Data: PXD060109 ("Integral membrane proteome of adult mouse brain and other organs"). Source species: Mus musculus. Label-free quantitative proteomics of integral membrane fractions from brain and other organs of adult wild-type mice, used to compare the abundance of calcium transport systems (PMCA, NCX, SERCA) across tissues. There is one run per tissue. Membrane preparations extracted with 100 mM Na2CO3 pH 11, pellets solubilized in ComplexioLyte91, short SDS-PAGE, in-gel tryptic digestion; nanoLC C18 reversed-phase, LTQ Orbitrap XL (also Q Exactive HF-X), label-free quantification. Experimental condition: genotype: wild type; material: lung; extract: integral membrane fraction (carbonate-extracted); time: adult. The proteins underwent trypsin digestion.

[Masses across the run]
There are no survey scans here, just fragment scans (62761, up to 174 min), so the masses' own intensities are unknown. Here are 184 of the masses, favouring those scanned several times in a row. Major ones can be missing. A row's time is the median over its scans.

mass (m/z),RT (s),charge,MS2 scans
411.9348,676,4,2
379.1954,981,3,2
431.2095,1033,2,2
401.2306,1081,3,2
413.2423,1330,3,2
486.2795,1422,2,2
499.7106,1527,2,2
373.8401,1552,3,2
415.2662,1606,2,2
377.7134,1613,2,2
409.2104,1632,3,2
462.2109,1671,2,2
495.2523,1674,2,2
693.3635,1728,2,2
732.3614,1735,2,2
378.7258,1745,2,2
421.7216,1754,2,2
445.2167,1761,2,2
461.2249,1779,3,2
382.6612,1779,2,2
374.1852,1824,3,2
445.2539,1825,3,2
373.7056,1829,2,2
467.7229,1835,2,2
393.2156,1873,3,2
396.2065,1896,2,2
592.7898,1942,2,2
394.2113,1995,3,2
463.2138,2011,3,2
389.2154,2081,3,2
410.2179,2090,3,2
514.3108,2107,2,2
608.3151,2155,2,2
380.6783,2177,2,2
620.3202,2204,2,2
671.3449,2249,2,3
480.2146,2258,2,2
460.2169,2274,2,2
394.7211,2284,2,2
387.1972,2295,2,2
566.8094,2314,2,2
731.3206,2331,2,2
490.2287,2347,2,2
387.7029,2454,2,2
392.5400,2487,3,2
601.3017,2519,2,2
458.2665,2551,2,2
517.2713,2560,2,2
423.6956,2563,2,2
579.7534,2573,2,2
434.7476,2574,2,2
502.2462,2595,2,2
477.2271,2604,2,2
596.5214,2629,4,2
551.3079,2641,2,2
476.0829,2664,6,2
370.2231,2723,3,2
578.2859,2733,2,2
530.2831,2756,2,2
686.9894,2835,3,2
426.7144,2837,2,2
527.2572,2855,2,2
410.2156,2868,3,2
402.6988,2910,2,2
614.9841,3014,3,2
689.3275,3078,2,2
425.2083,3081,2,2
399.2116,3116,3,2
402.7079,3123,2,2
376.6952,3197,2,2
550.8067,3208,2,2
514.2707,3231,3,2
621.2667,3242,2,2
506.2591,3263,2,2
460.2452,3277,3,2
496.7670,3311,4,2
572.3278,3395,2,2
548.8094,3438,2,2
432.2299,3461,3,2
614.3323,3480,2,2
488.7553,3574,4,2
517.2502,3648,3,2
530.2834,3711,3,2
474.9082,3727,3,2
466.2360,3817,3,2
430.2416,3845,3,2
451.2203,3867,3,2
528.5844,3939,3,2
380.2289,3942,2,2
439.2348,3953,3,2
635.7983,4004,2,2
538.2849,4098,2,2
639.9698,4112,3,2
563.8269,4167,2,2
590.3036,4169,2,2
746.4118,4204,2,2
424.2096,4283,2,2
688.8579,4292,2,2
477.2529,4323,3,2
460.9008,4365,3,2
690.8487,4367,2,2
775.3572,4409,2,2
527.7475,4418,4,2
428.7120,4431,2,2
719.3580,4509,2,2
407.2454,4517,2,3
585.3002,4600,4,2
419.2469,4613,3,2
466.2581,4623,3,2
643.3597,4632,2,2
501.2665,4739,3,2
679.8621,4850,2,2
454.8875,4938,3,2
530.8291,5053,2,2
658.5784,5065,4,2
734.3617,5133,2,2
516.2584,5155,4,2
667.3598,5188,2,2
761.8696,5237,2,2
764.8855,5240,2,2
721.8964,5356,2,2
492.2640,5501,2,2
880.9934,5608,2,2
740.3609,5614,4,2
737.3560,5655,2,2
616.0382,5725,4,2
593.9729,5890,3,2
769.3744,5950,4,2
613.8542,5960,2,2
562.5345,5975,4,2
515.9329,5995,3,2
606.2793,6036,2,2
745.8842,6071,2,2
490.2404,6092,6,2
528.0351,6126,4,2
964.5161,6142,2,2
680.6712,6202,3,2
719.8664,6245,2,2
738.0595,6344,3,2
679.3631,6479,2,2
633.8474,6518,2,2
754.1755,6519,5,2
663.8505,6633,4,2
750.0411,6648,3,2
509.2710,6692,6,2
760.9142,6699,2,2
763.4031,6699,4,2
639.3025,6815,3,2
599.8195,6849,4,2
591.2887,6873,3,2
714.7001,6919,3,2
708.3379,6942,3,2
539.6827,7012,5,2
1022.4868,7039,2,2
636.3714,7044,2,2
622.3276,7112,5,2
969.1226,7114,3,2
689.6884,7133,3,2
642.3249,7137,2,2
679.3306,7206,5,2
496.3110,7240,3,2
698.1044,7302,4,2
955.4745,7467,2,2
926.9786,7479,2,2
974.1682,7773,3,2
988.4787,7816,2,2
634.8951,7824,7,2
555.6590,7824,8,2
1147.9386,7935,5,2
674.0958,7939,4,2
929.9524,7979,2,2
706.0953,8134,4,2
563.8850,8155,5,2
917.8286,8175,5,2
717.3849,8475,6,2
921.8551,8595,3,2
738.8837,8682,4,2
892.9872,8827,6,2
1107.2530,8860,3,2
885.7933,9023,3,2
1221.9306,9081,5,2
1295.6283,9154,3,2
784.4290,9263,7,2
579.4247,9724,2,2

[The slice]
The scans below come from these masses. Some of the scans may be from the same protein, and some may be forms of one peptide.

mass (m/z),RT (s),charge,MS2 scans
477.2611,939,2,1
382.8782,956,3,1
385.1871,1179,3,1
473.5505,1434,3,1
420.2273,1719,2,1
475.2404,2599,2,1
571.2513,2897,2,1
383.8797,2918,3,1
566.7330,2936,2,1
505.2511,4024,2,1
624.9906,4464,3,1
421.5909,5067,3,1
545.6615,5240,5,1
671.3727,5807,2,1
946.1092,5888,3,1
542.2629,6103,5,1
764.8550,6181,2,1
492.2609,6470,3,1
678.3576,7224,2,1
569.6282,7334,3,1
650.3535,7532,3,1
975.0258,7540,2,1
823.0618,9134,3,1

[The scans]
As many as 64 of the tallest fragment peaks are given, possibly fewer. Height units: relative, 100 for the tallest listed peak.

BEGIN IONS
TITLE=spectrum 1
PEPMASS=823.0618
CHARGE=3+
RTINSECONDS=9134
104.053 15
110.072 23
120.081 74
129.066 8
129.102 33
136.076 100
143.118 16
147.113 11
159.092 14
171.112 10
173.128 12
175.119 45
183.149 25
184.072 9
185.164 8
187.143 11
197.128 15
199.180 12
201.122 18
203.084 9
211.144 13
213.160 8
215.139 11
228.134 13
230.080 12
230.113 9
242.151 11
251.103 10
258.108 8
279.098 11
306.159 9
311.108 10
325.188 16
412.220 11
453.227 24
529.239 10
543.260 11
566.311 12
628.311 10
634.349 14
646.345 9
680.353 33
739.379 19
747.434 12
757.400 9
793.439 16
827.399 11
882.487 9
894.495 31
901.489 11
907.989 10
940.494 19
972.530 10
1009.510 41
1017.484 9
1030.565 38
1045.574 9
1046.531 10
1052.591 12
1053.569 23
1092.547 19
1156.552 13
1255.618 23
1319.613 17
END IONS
Annotation: 104.05 M immonium, 120.08 F immonium, 136.08 Y immonium, 175.12 y1, 183.15 int(PI-28), 187.14 int(LT-28), 197.13 int(LT-18), 211.14 int(PI), 215.14 int(LT), 228.13 int(IN), 251.10 a2, 279.10 b2, 306.16 y2, 311.11 int(YM(ox)), 325.19 int(PIN), 412.22 int(PINS), 453.23 y3, 543.26 int(PINSM), 566.31 y4, 680.35 y5, 793.44 y6, 894.50 y7, 1009.51 y8, 1017.48 b9-18, 1092.55 y9-64, 1156.55 y9, 1255.62 y10-64, 1319.61 y10
Match: YDPINSMLTIYM(ox)DTLNIFMR
Chance of being right: 0.99
From: Growth hormone-inducible transmembrane protein (Ghitm, Q91VC9)

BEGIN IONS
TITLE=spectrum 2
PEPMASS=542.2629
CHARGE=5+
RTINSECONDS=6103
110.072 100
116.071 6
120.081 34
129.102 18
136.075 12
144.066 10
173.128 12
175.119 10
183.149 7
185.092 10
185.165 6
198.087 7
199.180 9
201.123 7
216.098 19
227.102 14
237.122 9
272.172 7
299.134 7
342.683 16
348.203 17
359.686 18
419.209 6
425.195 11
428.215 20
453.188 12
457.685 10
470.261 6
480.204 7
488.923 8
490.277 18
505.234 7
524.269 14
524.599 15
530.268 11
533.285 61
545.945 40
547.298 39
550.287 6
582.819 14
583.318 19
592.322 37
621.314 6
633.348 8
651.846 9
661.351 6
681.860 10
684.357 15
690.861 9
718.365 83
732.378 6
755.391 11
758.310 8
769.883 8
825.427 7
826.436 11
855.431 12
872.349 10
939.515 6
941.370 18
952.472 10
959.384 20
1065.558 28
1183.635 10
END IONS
Annotation: 110.07 H immonium, 120.08 F immonium, 136.08 Y immonium, 173.13 int(SL-28), 175.12 y1, 185.09 int(PS), 201.12 int(SL), 342.68 y6^2, 453.19 int(PSMH), 470.26 y9^2, 490.28 y4, 530.27 y5-17, 545.95 y15^3, 547.30 y5, 592.32 y11^2, 684.36 y6, 755.39 y7, 758.31 b7, 769.88 y14^2, 826.44 y8, 872.35 b8, 939.52 y9, 941.37 b9-18, 959.38 b9, 1183.64 y11
Match: LGDHGYDNSLPSMHPFLAAHGPAFR
Chance of being right: 0.99
From: Bis(5'-adenosyl)-triphosphatase enpp4 (Enpp4, Q8BTJ4)

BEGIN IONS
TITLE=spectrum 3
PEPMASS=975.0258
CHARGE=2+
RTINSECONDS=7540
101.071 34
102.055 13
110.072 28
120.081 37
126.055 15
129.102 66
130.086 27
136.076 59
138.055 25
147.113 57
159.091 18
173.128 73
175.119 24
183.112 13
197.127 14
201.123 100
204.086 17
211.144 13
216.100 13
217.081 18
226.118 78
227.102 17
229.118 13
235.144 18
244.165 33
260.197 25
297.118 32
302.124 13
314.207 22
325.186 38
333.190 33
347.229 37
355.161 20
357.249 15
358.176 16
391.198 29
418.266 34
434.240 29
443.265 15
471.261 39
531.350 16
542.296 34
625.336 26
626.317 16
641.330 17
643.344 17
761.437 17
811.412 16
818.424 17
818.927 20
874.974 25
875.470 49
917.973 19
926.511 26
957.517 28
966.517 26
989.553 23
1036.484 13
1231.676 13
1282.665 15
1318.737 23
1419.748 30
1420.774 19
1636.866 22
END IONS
Annotation: 102.06 E immonium, 129.10 y1-18, 130.09 y1-17, 147.11 y1, 173.13 a2, 183.11 b2-18, 201.12 b2, 260.20 y2, 314.21 b3, 347.23 y3, 418.27 y4, 531.35 y5, 761.44 y7, 818.42 y15^2, 818.93 y15^2 iso1, 874.97 y16^2, 875.47 y16^2 iso1, 966.52 precursor-17^2, 989.55 y9, 1231.68 y11
Match: SIISETSNKIDTEIASLK
Chance of being right: 0.99
From: Coiled-coil domain-containing protein 90B, mitochondrial (Ccdc90b, Q8C3X2)

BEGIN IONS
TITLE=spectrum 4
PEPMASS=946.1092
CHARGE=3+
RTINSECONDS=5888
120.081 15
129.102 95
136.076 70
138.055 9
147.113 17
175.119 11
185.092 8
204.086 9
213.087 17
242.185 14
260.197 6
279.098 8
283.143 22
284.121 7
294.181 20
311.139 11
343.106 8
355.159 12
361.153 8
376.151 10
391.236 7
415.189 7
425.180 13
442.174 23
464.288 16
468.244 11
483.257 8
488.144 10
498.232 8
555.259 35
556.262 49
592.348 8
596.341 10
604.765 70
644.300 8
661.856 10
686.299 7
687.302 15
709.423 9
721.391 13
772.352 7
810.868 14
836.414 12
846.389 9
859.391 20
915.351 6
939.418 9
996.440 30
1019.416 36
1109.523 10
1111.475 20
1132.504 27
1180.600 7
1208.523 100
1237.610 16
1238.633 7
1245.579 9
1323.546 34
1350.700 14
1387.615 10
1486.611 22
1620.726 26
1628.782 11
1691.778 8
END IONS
Annotation: 120.08 F immonium, 129.10 y1-18, 136.08 Y immonium, 147.11 y1, 185.09 int(DP-28), 213.09 int(DP), 242.19 b2, 279.10 int(YD), 294.18 y2, 355.16 int(PEGA), 376.15 int(YDP), 464.29 y4, 468.24 int(PEGAI), 488.14 int(DPDC(cam)), 592.35 y5, 596.34 b6, 604.77 y10^2, 709.42 b7, 721.39 y6, 836.41 y7, 996.44 y8, 1111.48 y9, 1180.60 b11, 1208.52 y10, 1237.61 b12, 1323.55 y11, 1350.70 b13, 1486.61 y12, 1628.78 b15
Match: IKPEGAIQNNDGLYDPDC(cam)DEQGLFK
Chance of being right: 0.99
From: Epithelial cell adhesion molecule (Epcam, Q99JW5)

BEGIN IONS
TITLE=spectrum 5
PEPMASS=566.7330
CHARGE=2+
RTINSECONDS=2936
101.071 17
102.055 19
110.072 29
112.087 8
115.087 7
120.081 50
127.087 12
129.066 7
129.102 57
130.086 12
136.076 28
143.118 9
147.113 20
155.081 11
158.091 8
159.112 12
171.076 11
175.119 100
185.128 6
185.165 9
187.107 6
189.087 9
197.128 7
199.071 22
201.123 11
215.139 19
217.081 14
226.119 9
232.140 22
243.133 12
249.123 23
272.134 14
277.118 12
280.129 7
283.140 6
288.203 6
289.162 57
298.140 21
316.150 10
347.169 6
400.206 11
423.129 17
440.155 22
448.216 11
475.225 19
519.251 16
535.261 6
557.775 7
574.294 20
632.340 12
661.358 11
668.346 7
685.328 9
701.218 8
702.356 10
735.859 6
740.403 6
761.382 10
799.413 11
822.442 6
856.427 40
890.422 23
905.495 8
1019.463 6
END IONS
Annotation: 102.06 a1, 112.09 R-17 immonium, 136.08 Y immonium, 158.09 y1-17, 175.12 y1, 189.09 a2, 199.07 b2-18, 217.08 b2, 272.13 y2-17, 289.16 y2, 298.14 b3-18, 316.15 b3, 423.13 y3-17, 440.16 y3, 701.22 y5-17
Match: ESVVDYC(triox)NR
Chance of being right: 0.90
From: Translocation protein SEC62 (Sec62, Q8BU14)

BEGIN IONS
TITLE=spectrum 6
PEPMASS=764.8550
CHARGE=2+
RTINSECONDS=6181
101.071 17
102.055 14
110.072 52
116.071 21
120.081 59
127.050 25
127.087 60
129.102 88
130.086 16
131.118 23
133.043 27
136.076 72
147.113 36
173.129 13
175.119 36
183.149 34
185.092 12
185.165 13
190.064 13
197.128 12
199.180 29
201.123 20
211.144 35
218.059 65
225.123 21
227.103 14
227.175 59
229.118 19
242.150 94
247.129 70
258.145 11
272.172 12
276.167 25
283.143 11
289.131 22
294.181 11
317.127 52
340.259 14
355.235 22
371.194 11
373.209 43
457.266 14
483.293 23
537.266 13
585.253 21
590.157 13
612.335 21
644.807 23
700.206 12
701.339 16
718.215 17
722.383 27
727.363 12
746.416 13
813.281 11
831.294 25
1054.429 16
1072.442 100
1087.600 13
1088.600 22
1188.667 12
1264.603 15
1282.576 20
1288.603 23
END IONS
Annotation: 101.07 Q immonium, 102.06 E immonium, 225.12 b2-17, 229.12 y2-18, 242.15 b2, 247.13 y2, 355.24 b3, 371.19 int(LQE), 457.27 y4, 483.29 b4, 612.34 b5, 727.36 b6, 1054.43 b9-18, 1072.44 b9, 1282.58 b11
Match: LQLQEDDDDPLID
Chance of being right: 0.99
From: Bis(5'-adenosyl)-triphosphatase enpp4 (Enpp4, Q8BTJ4)

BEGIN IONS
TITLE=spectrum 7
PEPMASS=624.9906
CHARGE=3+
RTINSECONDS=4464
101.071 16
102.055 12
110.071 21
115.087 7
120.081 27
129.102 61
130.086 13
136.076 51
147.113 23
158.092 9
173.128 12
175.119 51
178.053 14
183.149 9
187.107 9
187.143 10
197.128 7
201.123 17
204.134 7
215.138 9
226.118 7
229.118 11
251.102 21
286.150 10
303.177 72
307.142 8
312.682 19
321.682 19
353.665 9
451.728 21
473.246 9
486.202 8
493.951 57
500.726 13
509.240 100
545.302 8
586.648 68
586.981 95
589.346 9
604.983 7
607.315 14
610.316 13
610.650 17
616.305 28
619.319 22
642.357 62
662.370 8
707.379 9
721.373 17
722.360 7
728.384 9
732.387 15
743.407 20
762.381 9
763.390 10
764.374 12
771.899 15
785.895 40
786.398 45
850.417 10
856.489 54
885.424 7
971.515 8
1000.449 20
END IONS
Annotation: 101.07 Q immonium, 102.06 E immonium, 136.08 Y immonium, 158.09 y1-17, 175.12 y1, 187.14 int(IT-28), 197.13 int(PV), 201.12 int(DI-28), 215.14 int(IT), 229.12 int(DI), 251.10 a2, 286.15 y2-17, 303.18 y2, 321.68 y5^2, 353.67 b5^2, 451.73 b7^2, 493.95 y12^3, 500.73 b8-17^2, 509.24 b8^2, 545.30 y4, 586.65 y14^3, 586.98 y14^3 iso1, 616.31 b10^2, 619.32 precursor-17^3, 642.36 y5, 662.37 y11^2, 721.37 b12^2, 743.41 y6, 785.90 b13^2, 786.40 b13^2 iso1, 856.49 y7, 885.42 b7-17, 971.52 y8, 1000.45 b8-17
Match: DYDRRPVDITPLEQR
Chance of being right: 0.99
From: Coiled-coil domain-containing protein 90B, mitochondrial (Ccdc90b, Q8C3X2)

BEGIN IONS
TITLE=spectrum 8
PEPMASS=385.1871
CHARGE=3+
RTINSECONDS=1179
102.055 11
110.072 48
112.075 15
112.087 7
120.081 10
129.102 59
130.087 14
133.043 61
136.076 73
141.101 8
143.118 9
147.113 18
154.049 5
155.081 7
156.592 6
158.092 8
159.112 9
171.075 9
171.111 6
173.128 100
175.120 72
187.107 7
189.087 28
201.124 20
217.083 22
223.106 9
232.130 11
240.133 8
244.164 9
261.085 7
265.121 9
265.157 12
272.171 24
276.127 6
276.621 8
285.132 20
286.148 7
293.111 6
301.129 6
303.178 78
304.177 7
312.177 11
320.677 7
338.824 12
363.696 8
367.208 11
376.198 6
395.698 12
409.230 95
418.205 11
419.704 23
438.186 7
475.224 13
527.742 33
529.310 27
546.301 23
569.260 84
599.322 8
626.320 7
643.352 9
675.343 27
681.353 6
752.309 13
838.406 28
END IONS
Annotation: 102.06 E immonium, 112.09 R-17 immonium, 136.08 Y immonium, 158.09 y1-17, 159.11 a2, 175.12 y1, 187.11 b2, 286.15 y2-17, 303.18 y2, 418.21 y3, 419.70 y6^2, 475.22 y7-18^2, 527.74 y8^2, 546.30 y4, 675.34 y5, 838.41 y6
Match: VSEYEKDQR
Chance of being right: 0.99
From: Rho guanine nucleotide exchange factor 18 (Arhgef18, Q6P9R4)

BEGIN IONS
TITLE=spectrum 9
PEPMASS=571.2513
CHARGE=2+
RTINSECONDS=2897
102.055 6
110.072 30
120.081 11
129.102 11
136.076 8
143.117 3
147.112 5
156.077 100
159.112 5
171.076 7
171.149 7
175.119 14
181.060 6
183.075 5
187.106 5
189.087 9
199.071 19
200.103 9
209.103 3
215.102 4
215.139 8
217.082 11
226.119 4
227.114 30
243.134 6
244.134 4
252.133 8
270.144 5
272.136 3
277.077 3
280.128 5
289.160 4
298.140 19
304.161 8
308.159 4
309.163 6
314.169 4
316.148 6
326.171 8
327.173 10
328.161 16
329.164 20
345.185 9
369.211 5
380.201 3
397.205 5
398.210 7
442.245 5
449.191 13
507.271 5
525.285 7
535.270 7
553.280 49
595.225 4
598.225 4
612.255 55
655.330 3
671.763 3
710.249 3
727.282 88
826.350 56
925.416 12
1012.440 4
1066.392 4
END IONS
Against scan 5, this peptide measures about 9.04 Da heavier. Shared peaks include that scan's b2, b3, y1 and y2. Moved by the same mass: scan 5's y3 to 449.19.
Annotation: 102.06 a1, 136.08 Y immonium, 159.11 int(SV-28), 175.12 y1, 187.11 int(SV), 189.09 a2, 199.07 b2-18, 215.10 int(VD), 217.08 b2, 272.14 y2-17, 289.16 y2, 298.14 b3-18, 314.17 int(VVD), 316.15 b3, 397.21 b4-18, 449.19 y3, 595.23 y4-17, 612.26 y4, 710.25 y5-17, 727.28 y5, 826.35 y6, 925.42 y7, 1012.44 y8
Match: ESVVDYC(cam)NR
Chance of being right: 0.99
From: Translocation protein SEC62 (Sec62, Q8BU14)

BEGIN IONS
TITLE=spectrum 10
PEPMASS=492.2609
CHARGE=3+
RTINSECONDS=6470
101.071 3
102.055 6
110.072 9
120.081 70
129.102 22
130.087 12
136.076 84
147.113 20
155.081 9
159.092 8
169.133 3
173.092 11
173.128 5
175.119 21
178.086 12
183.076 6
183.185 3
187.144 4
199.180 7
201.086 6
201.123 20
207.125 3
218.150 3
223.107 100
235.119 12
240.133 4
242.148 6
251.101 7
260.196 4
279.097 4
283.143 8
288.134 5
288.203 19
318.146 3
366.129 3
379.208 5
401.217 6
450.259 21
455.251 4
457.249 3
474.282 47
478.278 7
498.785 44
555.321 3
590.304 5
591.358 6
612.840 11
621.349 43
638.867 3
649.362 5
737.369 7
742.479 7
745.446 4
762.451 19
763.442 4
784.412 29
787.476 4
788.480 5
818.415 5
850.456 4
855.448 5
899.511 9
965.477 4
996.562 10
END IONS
Annotation: 101.07 Q immonium, 110.07 H immonium, 120.08 F immonium, 129.10 y1-18, 130.09 y1-17, 136.08 Y immonium, 147.11 y1, 207.13 int(PH-28), 223.11 a2, 235.12 int(PH), 242.15 int(LQ), 251.10 b2, 260.20 y2, 279.10 int(YD), 366.13 b3, 379.21 int(HLQ), 450.26 y7^2, 498.79 y8^2, 555.32 y9^2, 590.30 int(PHLQN), 612.84 y10^2, 649.36 y5, 737.37 int(PHLQNF), 762.45 y6, 899.51 y7, 996.56 y8
Match: SYDLPHLQNFIK
Chance of being right: 0.99
From: Bis(5'-adenosyl)-triphosphatase enpp4 (Enpp4, Q8BTJ4)
Apparently also in the isolation window: EAYFWLR (2+), giving 175.12 y1, 201.09 b2, 288.20 y2, 474.28 y3, 621.35 y4, 784.41 y5, 855.45 y6

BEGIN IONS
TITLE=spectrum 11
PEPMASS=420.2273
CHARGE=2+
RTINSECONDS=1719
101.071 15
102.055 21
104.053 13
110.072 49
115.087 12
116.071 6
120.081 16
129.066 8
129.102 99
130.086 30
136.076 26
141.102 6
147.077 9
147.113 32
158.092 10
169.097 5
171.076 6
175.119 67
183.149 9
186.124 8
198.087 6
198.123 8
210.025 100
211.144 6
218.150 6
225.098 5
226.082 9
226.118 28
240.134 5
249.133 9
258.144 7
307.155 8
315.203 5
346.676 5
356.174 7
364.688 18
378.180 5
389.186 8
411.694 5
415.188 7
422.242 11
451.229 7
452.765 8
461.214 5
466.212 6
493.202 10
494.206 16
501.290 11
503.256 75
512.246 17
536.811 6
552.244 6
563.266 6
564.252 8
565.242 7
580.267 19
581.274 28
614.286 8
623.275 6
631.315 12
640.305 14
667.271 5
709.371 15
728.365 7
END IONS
Annotation: 104.05 M immonium, 129.10 y1-18, 130.09 y1-17, 147.11 y1, 356.17 y6^2, 422.24 y3, 565.24 b5, 623.28 y5-17, 640.31 y5
Match: KAM(ox)AM(ox)KK
Chance of being right: 0.90
From: Heterogeneous nuclear ribonucleoprotein A/B (Hnrnpab, Q99020)

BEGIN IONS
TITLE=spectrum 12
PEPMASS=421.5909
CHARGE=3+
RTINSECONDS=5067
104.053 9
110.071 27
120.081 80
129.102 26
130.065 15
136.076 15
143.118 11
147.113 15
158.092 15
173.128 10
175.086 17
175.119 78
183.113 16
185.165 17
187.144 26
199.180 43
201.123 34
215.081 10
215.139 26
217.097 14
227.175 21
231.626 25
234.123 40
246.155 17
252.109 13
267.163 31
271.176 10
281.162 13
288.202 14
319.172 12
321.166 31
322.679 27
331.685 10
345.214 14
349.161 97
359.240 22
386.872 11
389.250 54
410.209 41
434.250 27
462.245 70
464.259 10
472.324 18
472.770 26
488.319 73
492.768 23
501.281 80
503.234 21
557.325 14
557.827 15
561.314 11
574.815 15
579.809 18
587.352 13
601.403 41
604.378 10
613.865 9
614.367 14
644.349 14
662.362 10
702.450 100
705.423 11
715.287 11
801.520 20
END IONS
Annotation: none
Match: none found

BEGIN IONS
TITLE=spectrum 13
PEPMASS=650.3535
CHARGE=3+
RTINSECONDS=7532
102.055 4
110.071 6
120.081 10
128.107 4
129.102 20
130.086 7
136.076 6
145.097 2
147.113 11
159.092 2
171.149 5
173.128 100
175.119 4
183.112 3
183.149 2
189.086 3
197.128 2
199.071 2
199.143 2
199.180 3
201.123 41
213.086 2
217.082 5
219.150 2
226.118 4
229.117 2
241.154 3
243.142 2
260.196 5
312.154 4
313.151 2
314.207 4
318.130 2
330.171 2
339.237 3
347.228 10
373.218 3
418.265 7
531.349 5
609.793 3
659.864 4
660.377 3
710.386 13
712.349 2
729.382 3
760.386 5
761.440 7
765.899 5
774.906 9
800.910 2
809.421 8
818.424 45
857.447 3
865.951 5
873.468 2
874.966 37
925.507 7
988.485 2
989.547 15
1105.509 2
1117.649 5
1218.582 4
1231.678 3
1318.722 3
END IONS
The same neutral mass as scan 3, in a different charge state and at about the same time. The peaks in common include that scan's y3, y4, y5, y7, y9, y11, y15^2 and y16^2.
Annotation: 102.06 E immonium, 129.10 y1-18, 130.09 y1-17, 147.11 y1, 173.13 a2, 183.11 b2-18, 189.09 int(TS), 199.07 int(SE-18), 201.12 b2, 217.08 int(SE), 229.12 int(ID), 260.20 y2, 314.21 b3, 318.13 int(SET), 347.23 y3, 418.27 y4, 531.35 y5, 659.86 y12^2, 710.39 y13^2, 761.44 y7, 765.90 y14-18^2, 774.91 y14^2, 809.42 y15-18^2, 818.42 y15^2, 874.97 y16^2, 989.55 y9, 1117.65 y10, 1231.68 y11, 1318.72 y12
Match: SIISETSNKIDTEIASLK
Chance of being right: 0.99
From: Coiled-coil domain-containing protein 90B, mitochondrial (Ccdc90b, Q8C3X2)

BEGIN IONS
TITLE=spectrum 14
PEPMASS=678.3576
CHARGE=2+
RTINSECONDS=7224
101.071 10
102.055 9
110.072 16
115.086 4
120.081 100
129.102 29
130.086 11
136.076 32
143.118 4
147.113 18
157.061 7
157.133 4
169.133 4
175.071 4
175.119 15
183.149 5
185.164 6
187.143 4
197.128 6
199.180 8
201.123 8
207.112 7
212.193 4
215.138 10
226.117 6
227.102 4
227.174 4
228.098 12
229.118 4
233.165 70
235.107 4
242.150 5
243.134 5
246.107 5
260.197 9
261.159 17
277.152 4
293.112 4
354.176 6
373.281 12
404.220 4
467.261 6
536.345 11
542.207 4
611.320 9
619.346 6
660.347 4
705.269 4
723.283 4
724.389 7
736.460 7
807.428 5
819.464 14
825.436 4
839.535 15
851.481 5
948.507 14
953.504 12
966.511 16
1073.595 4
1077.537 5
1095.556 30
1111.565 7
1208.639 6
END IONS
Annotation: 102.06 E immonium, 120.08 F immonium, 129.10 y1-18, 130.09 y1-17, 136.08 Y immonium, 147.11 y1, 199.18 int(LL-28), 201.12 int(SL), 215.14 int(LE-28), 227.17 int(LL), 233.17 a2, 243.13 int(LE), 260.20 y2, 261.16 b2, 277.15 int(LY), 373.28 y3, 536.35 y4, 736.46 y6, 851.48 y7, 948.51 y8-18, 966.51 y8, 1077.54 y9-18, 1095.56 y9, 1208.64 y10
Match: FLEDDSLYLLK
Chance of being right: 0.99
From: GPI-specific phospholipase A2-like PGAP3 (Pgap3, A2A559)
Apparently also in the isolation window: SSAYESLMEIVK (2+), giving 175.07 b2, 246.11 b3, 619.35 y5, 819.46 y7, 1111.57 y9

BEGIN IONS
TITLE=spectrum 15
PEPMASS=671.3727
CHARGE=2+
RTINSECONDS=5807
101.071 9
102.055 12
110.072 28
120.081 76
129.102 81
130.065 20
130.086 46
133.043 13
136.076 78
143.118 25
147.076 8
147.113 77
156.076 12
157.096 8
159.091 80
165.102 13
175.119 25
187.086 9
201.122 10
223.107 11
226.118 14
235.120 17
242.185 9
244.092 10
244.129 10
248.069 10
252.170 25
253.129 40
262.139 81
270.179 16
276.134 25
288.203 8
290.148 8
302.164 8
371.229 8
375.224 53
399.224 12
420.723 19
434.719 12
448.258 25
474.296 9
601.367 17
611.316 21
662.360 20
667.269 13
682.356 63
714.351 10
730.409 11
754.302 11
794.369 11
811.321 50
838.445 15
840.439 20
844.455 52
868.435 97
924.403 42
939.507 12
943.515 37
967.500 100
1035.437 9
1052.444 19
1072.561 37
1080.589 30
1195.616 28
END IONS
Annotation: 102.06 E immonium, 129.10 a1, 175.12 y1, 242.19 a2, 252.17 b2-18, 270.18 b2, 288.20 y2, 371.23 a3, 399.22 b3, 601.37 y5, 662.36 precursor-18^2, 730.41 y6, 844.46 y7, 943.52 y8, 1072.56 y9
Match: K(fo)LEVNEAELLR
Chance of being right: 0.20
Other contenders: (fo)-KLEVNEAELLR, 0.10
From: Caveolae-associated protein 1 (Cavin1, O54724), if the peptide is right

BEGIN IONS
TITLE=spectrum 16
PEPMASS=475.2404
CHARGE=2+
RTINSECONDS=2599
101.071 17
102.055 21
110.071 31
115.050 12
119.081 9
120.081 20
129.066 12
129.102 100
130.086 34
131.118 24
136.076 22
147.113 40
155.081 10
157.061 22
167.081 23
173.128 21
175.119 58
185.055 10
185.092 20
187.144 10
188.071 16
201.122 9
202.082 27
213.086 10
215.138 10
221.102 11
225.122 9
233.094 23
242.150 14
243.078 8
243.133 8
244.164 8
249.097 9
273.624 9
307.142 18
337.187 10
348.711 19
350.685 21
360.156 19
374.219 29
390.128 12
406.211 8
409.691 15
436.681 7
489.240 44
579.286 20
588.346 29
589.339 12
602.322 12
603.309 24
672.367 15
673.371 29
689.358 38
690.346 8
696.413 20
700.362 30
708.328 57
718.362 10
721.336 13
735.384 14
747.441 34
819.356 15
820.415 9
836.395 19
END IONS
Annotation: 101.07 Q immonium, 102.06 E immonium, 120.08 F immonium, 175.12 y1, 225.12 b2-17, 242.15 b2, 409.69 y6-18^2, 579.29 y4, 708.33 y5, 819.36 y6-17, 836.40 y6
Match: LQEFQER
Chance of being right: 0.90
From: Rho guanine nucleotide exchange factor 18 (Arhgef18, Q6P9R4)

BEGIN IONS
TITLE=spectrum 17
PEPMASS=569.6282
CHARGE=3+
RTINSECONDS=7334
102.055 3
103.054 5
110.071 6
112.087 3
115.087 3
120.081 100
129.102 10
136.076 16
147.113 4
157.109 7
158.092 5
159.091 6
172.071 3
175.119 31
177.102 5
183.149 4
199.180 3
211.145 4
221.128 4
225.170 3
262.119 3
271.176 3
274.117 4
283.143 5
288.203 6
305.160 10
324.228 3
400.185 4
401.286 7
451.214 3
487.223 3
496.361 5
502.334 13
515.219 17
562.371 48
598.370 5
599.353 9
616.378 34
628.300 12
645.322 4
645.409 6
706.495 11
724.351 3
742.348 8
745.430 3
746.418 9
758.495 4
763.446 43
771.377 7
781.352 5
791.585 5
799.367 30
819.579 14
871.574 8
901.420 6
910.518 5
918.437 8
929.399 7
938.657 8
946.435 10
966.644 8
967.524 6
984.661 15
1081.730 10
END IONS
Annotation: none
Match: no peptide assigned

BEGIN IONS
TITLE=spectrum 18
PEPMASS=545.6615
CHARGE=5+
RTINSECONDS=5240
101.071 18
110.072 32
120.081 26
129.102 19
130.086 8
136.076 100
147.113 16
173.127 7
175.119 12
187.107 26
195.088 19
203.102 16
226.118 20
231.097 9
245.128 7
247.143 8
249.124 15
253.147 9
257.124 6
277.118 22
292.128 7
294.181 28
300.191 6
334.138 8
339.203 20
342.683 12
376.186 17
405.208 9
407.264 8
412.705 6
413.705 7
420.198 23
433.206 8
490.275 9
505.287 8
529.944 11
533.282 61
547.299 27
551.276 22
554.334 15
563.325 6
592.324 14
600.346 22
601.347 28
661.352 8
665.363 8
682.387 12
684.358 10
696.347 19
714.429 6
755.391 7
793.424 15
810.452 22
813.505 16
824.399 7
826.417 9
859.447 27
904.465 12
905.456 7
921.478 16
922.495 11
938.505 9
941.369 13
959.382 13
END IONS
Annotation: 110.07 H immonium, 120.08 F immonium, 136.08 Y immonium, 175.12 y1, 226.12 int(GPA), 342.68 y6^2, 405.21 y8-17^2, 490.28 y4, 547.30 y5, 551.28 y15^3, 592.32 y11^2, 684.36 y6, 755.39 y7, 922.50 y9-17, 941.37 b9-18, 959.38 b9
Match: LGDHGYDNSLPSM(ox)HPFLAAHGPAFR with an M+1 precursor
Chance of being right: 0.65
Other contenders: LGDHGYDNSLP(ox)SMHPFLAAHGPAFR with an M+1 precursor, 0.15; LGDHGYDNSLPSMH(ox)PFLAAHGPAFR with an M+1 precursor, 0.05
From: Bis(5'-adenosyl)-triphosphatase enpp4 (Enpp4, Q8BTJ4)

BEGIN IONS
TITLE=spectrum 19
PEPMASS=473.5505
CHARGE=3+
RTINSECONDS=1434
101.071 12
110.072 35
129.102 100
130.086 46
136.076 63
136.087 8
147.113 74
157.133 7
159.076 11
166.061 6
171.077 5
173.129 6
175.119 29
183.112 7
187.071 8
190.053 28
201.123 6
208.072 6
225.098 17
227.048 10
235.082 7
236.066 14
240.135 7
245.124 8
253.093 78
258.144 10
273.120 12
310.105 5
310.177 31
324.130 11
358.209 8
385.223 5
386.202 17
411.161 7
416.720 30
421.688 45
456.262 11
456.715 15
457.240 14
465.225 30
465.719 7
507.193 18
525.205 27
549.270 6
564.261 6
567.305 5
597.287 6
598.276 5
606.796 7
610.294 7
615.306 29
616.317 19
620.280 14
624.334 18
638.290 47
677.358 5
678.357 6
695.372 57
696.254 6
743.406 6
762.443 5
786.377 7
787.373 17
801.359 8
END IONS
Annotation: none
Match: no confident match

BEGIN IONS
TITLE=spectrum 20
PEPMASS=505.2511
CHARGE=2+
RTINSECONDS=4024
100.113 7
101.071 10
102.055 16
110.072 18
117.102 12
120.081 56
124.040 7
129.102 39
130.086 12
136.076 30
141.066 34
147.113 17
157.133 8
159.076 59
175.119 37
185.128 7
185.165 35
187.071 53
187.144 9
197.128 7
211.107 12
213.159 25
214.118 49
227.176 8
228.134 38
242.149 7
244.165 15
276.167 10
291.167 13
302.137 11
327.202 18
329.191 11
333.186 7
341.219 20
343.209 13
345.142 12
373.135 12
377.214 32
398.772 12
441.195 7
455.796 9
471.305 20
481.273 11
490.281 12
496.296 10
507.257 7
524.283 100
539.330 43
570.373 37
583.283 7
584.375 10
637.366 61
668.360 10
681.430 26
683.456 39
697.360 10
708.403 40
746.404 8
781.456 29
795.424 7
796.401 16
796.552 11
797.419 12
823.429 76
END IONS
Annotation: 102.06 E immonium, 120.08 F immonium, 159.08 a2, 175.12 y1, 187.07 b2, 276.17 y2, 345.14 a4, 373.14 b4, 377.21 y3, 507.26 y4-17, 524.28 y4, 637.37 y5, 708.40 y6, 823.43 y7
Match: GEDALFTTR
Chance of being right: 0.99
From: Translocation protein SEC62 (Sec62, Q8BU14)

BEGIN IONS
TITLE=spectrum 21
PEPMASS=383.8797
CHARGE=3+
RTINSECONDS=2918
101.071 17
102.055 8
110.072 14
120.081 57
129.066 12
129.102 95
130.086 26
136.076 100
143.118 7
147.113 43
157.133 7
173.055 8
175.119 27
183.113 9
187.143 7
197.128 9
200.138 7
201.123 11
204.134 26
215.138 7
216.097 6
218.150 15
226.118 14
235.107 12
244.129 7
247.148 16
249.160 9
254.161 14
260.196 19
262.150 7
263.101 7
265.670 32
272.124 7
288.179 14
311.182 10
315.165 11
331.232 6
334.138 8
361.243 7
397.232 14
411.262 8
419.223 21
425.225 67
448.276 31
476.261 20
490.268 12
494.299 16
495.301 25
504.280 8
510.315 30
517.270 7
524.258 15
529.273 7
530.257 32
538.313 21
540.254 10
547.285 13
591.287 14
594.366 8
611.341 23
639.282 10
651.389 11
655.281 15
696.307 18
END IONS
Annotation: 101.07 Q immonium, 120.08 F immonium, 129.10 y1-18, 130.09 y1-17, 147.11 y1, 204.13 y2, 315.17 y3-17, 419.22 y4, 490.27 b4, 504.28 int(KDFL), 517.27 y9-17^2, 529.27 y5-18, 530.26 y5-17, 547.29 y5
Match: VKDFLQSQGK
Chance of being right: 0.99
From: Aminopeptidase B (Rnpep, Q8VCT3)
Apparently also in the isolation window: RPGNIYSTLK (3+), giving 254.16 b2, 260.20 y2, 311.18 b3, 361.24 y3, 425.23 b4, 448.28 y4, 538.31 b5, 611.34 y5

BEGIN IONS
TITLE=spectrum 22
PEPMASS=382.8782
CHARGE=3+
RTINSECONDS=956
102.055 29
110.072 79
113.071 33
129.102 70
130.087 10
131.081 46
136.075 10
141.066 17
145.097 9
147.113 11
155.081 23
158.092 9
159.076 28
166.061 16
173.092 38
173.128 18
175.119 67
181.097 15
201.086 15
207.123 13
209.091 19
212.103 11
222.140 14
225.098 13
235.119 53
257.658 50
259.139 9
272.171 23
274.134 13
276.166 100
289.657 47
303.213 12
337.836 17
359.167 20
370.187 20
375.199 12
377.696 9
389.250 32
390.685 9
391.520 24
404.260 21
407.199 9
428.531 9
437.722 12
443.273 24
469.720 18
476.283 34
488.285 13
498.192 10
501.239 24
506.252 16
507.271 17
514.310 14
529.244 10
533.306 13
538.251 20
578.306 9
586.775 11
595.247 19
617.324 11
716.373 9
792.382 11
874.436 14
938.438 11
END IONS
Annotation: 102.06 E immonium, 158.09 y1-17, 175.12 y1, 259.14 y2-17, 276.17 y2, 404.26 y3, 501.24 b4, 533.31 y4
Match: TRENLEKTR
Chance of being right: 0.85
From: Caveolae-associated protein 1 (Cavin1, O54724)

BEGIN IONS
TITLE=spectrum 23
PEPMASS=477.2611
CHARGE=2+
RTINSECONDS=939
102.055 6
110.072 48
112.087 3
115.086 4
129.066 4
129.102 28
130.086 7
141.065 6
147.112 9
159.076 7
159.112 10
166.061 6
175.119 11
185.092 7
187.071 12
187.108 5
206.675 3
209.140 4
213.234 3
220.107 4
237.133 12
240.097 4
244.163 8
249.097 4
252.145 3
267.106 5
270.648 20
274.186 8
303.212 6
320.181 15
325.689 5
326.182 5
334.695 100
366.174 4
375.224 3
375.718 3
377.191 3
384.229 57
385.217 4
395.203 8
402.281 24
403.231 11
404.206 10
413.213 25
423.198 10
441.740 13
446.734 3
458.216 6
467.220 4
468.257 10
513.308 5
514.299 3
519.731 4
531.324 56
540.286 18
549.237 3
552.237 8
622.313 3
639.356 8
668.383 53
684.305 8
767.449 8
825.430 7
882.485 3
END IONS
Annotation: 102.06 E immonium, 110.07 H immonium, 112.09 R-17 immonium, 129.10 y1-18, 130.09 y1-17, 147.11 y1, 159.08 a2, 187.07 b2, 209.14 int(VH-28), 237.13 int(VH), 249.10 int(HE-18), 267.11 int(HE), 303.21 y2, 325.69 y5-18^2, 326.18 y5-17^2, 334.70 y5^2, 366.17 int(VHE), 375.22 y6-18^2, 375.72 y6-17^2, 384.23 y6^2, 385.22 int(EVR), 395.20 b7-18^2, 402.28 y3, 404.21 b7^2, 423.20 b4, 441.74 y7^2, 468.26 precursor-18^2, 513.31 y4-18, 514.30 y4-17, 531.32 y4, 552.24 b5, 668.38 y5, 767.45 y6, 882.49 y7
Match: ADVHEVRK
Chance of being right: 0.99
From: Pyruvate kinase PKM (Pkm, P52480)

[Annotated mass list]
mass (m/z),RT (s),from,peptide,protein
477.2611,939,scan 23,ADVHEVRK,Pkm
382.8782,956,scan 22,TRENLEKTR,Cavin1
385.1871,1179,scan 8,VSEYEKDQR,Arhgef18
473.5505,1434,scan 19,unknown,-
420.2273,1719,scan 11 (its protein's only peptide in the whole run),KAM(ox)AM(ox)KK,Hnrnpab (rests on one peptide)
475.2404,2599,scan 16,LQEFQER,Arhgef18
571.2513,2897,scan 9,ESVVDYC(cam)NR,Sec62
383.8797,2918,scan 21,VKDFLQSQGK,Rnpep
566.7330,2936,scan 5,ESVVDYC(triox)NR,Sec62
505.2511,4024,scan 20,GEDALFTTR,Sec62
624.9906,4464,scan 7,DYDRRPVDITPLEQR,Ccdc90b
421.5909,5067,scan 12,unknown,-
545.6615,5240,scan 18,LGDHGYDNSLPSM(ox)HPFLAAHGPAFR with an M+1 precursor (site uncertain),Enpp4
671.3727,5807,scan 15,K(fo)LEVNEAELLR (only a guess),"Cavin1, if the peptide is right"
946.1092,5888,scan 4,IKPEGAIQNNDGLYDPDC(cam)DEQGLFK,Epcam
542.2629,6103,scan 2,LGDHGYDNSLPSMHPFLAAHGPAFR,Enpp4
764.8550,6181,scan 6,LQLQEDDDDPLID,Enpp4
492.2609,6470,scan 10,SYDLPHLQNFIK,Enpp4
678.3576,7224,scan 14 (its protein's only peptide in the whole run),FLEDDSLYLLK,Pgap3 (rests on one peptide)
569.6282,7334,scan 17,unknown,-
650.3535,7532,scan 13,SIISETSNKIDTEIASLK,Ccdc90b
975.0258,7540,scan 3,SIISETSNKIDTEIASLK,Ccdc90b
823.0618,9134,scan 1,YDPINSMLTIYM(ox)DTLNIFMR,Ghitm

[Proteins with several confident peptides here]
- Scans 2, 6, 10 and 18: 3 peptides of Bis(5'-adenosyl)-triphosphatase enpp4 (Enpp4, Q8BTJ4). These scans cover residues 46-57, 336-360 and 444-456 of its 456 residues.
- Scans 3, 7 and 13: 2 peptides of Coiled-coil domain-containing protein 90B, mitochondrial (Ccdc90b, Q8C3X2). These scans cover residues 43-57 and 204-221 of its 256 residues.
- Scans 5, 9 and 20: 2 peptides of Translocation protein SEC62 (Sec62, Q8BU14). These scans cover residues 67-84 of its 398 residues.
- Scans 8 and 16: 2 peptides of Rho guanine nucleotide exchange factor 18 (Arhgef18, Q6P9R4). These scans cover residues 683-691 and 851-857 of its 1405 residues.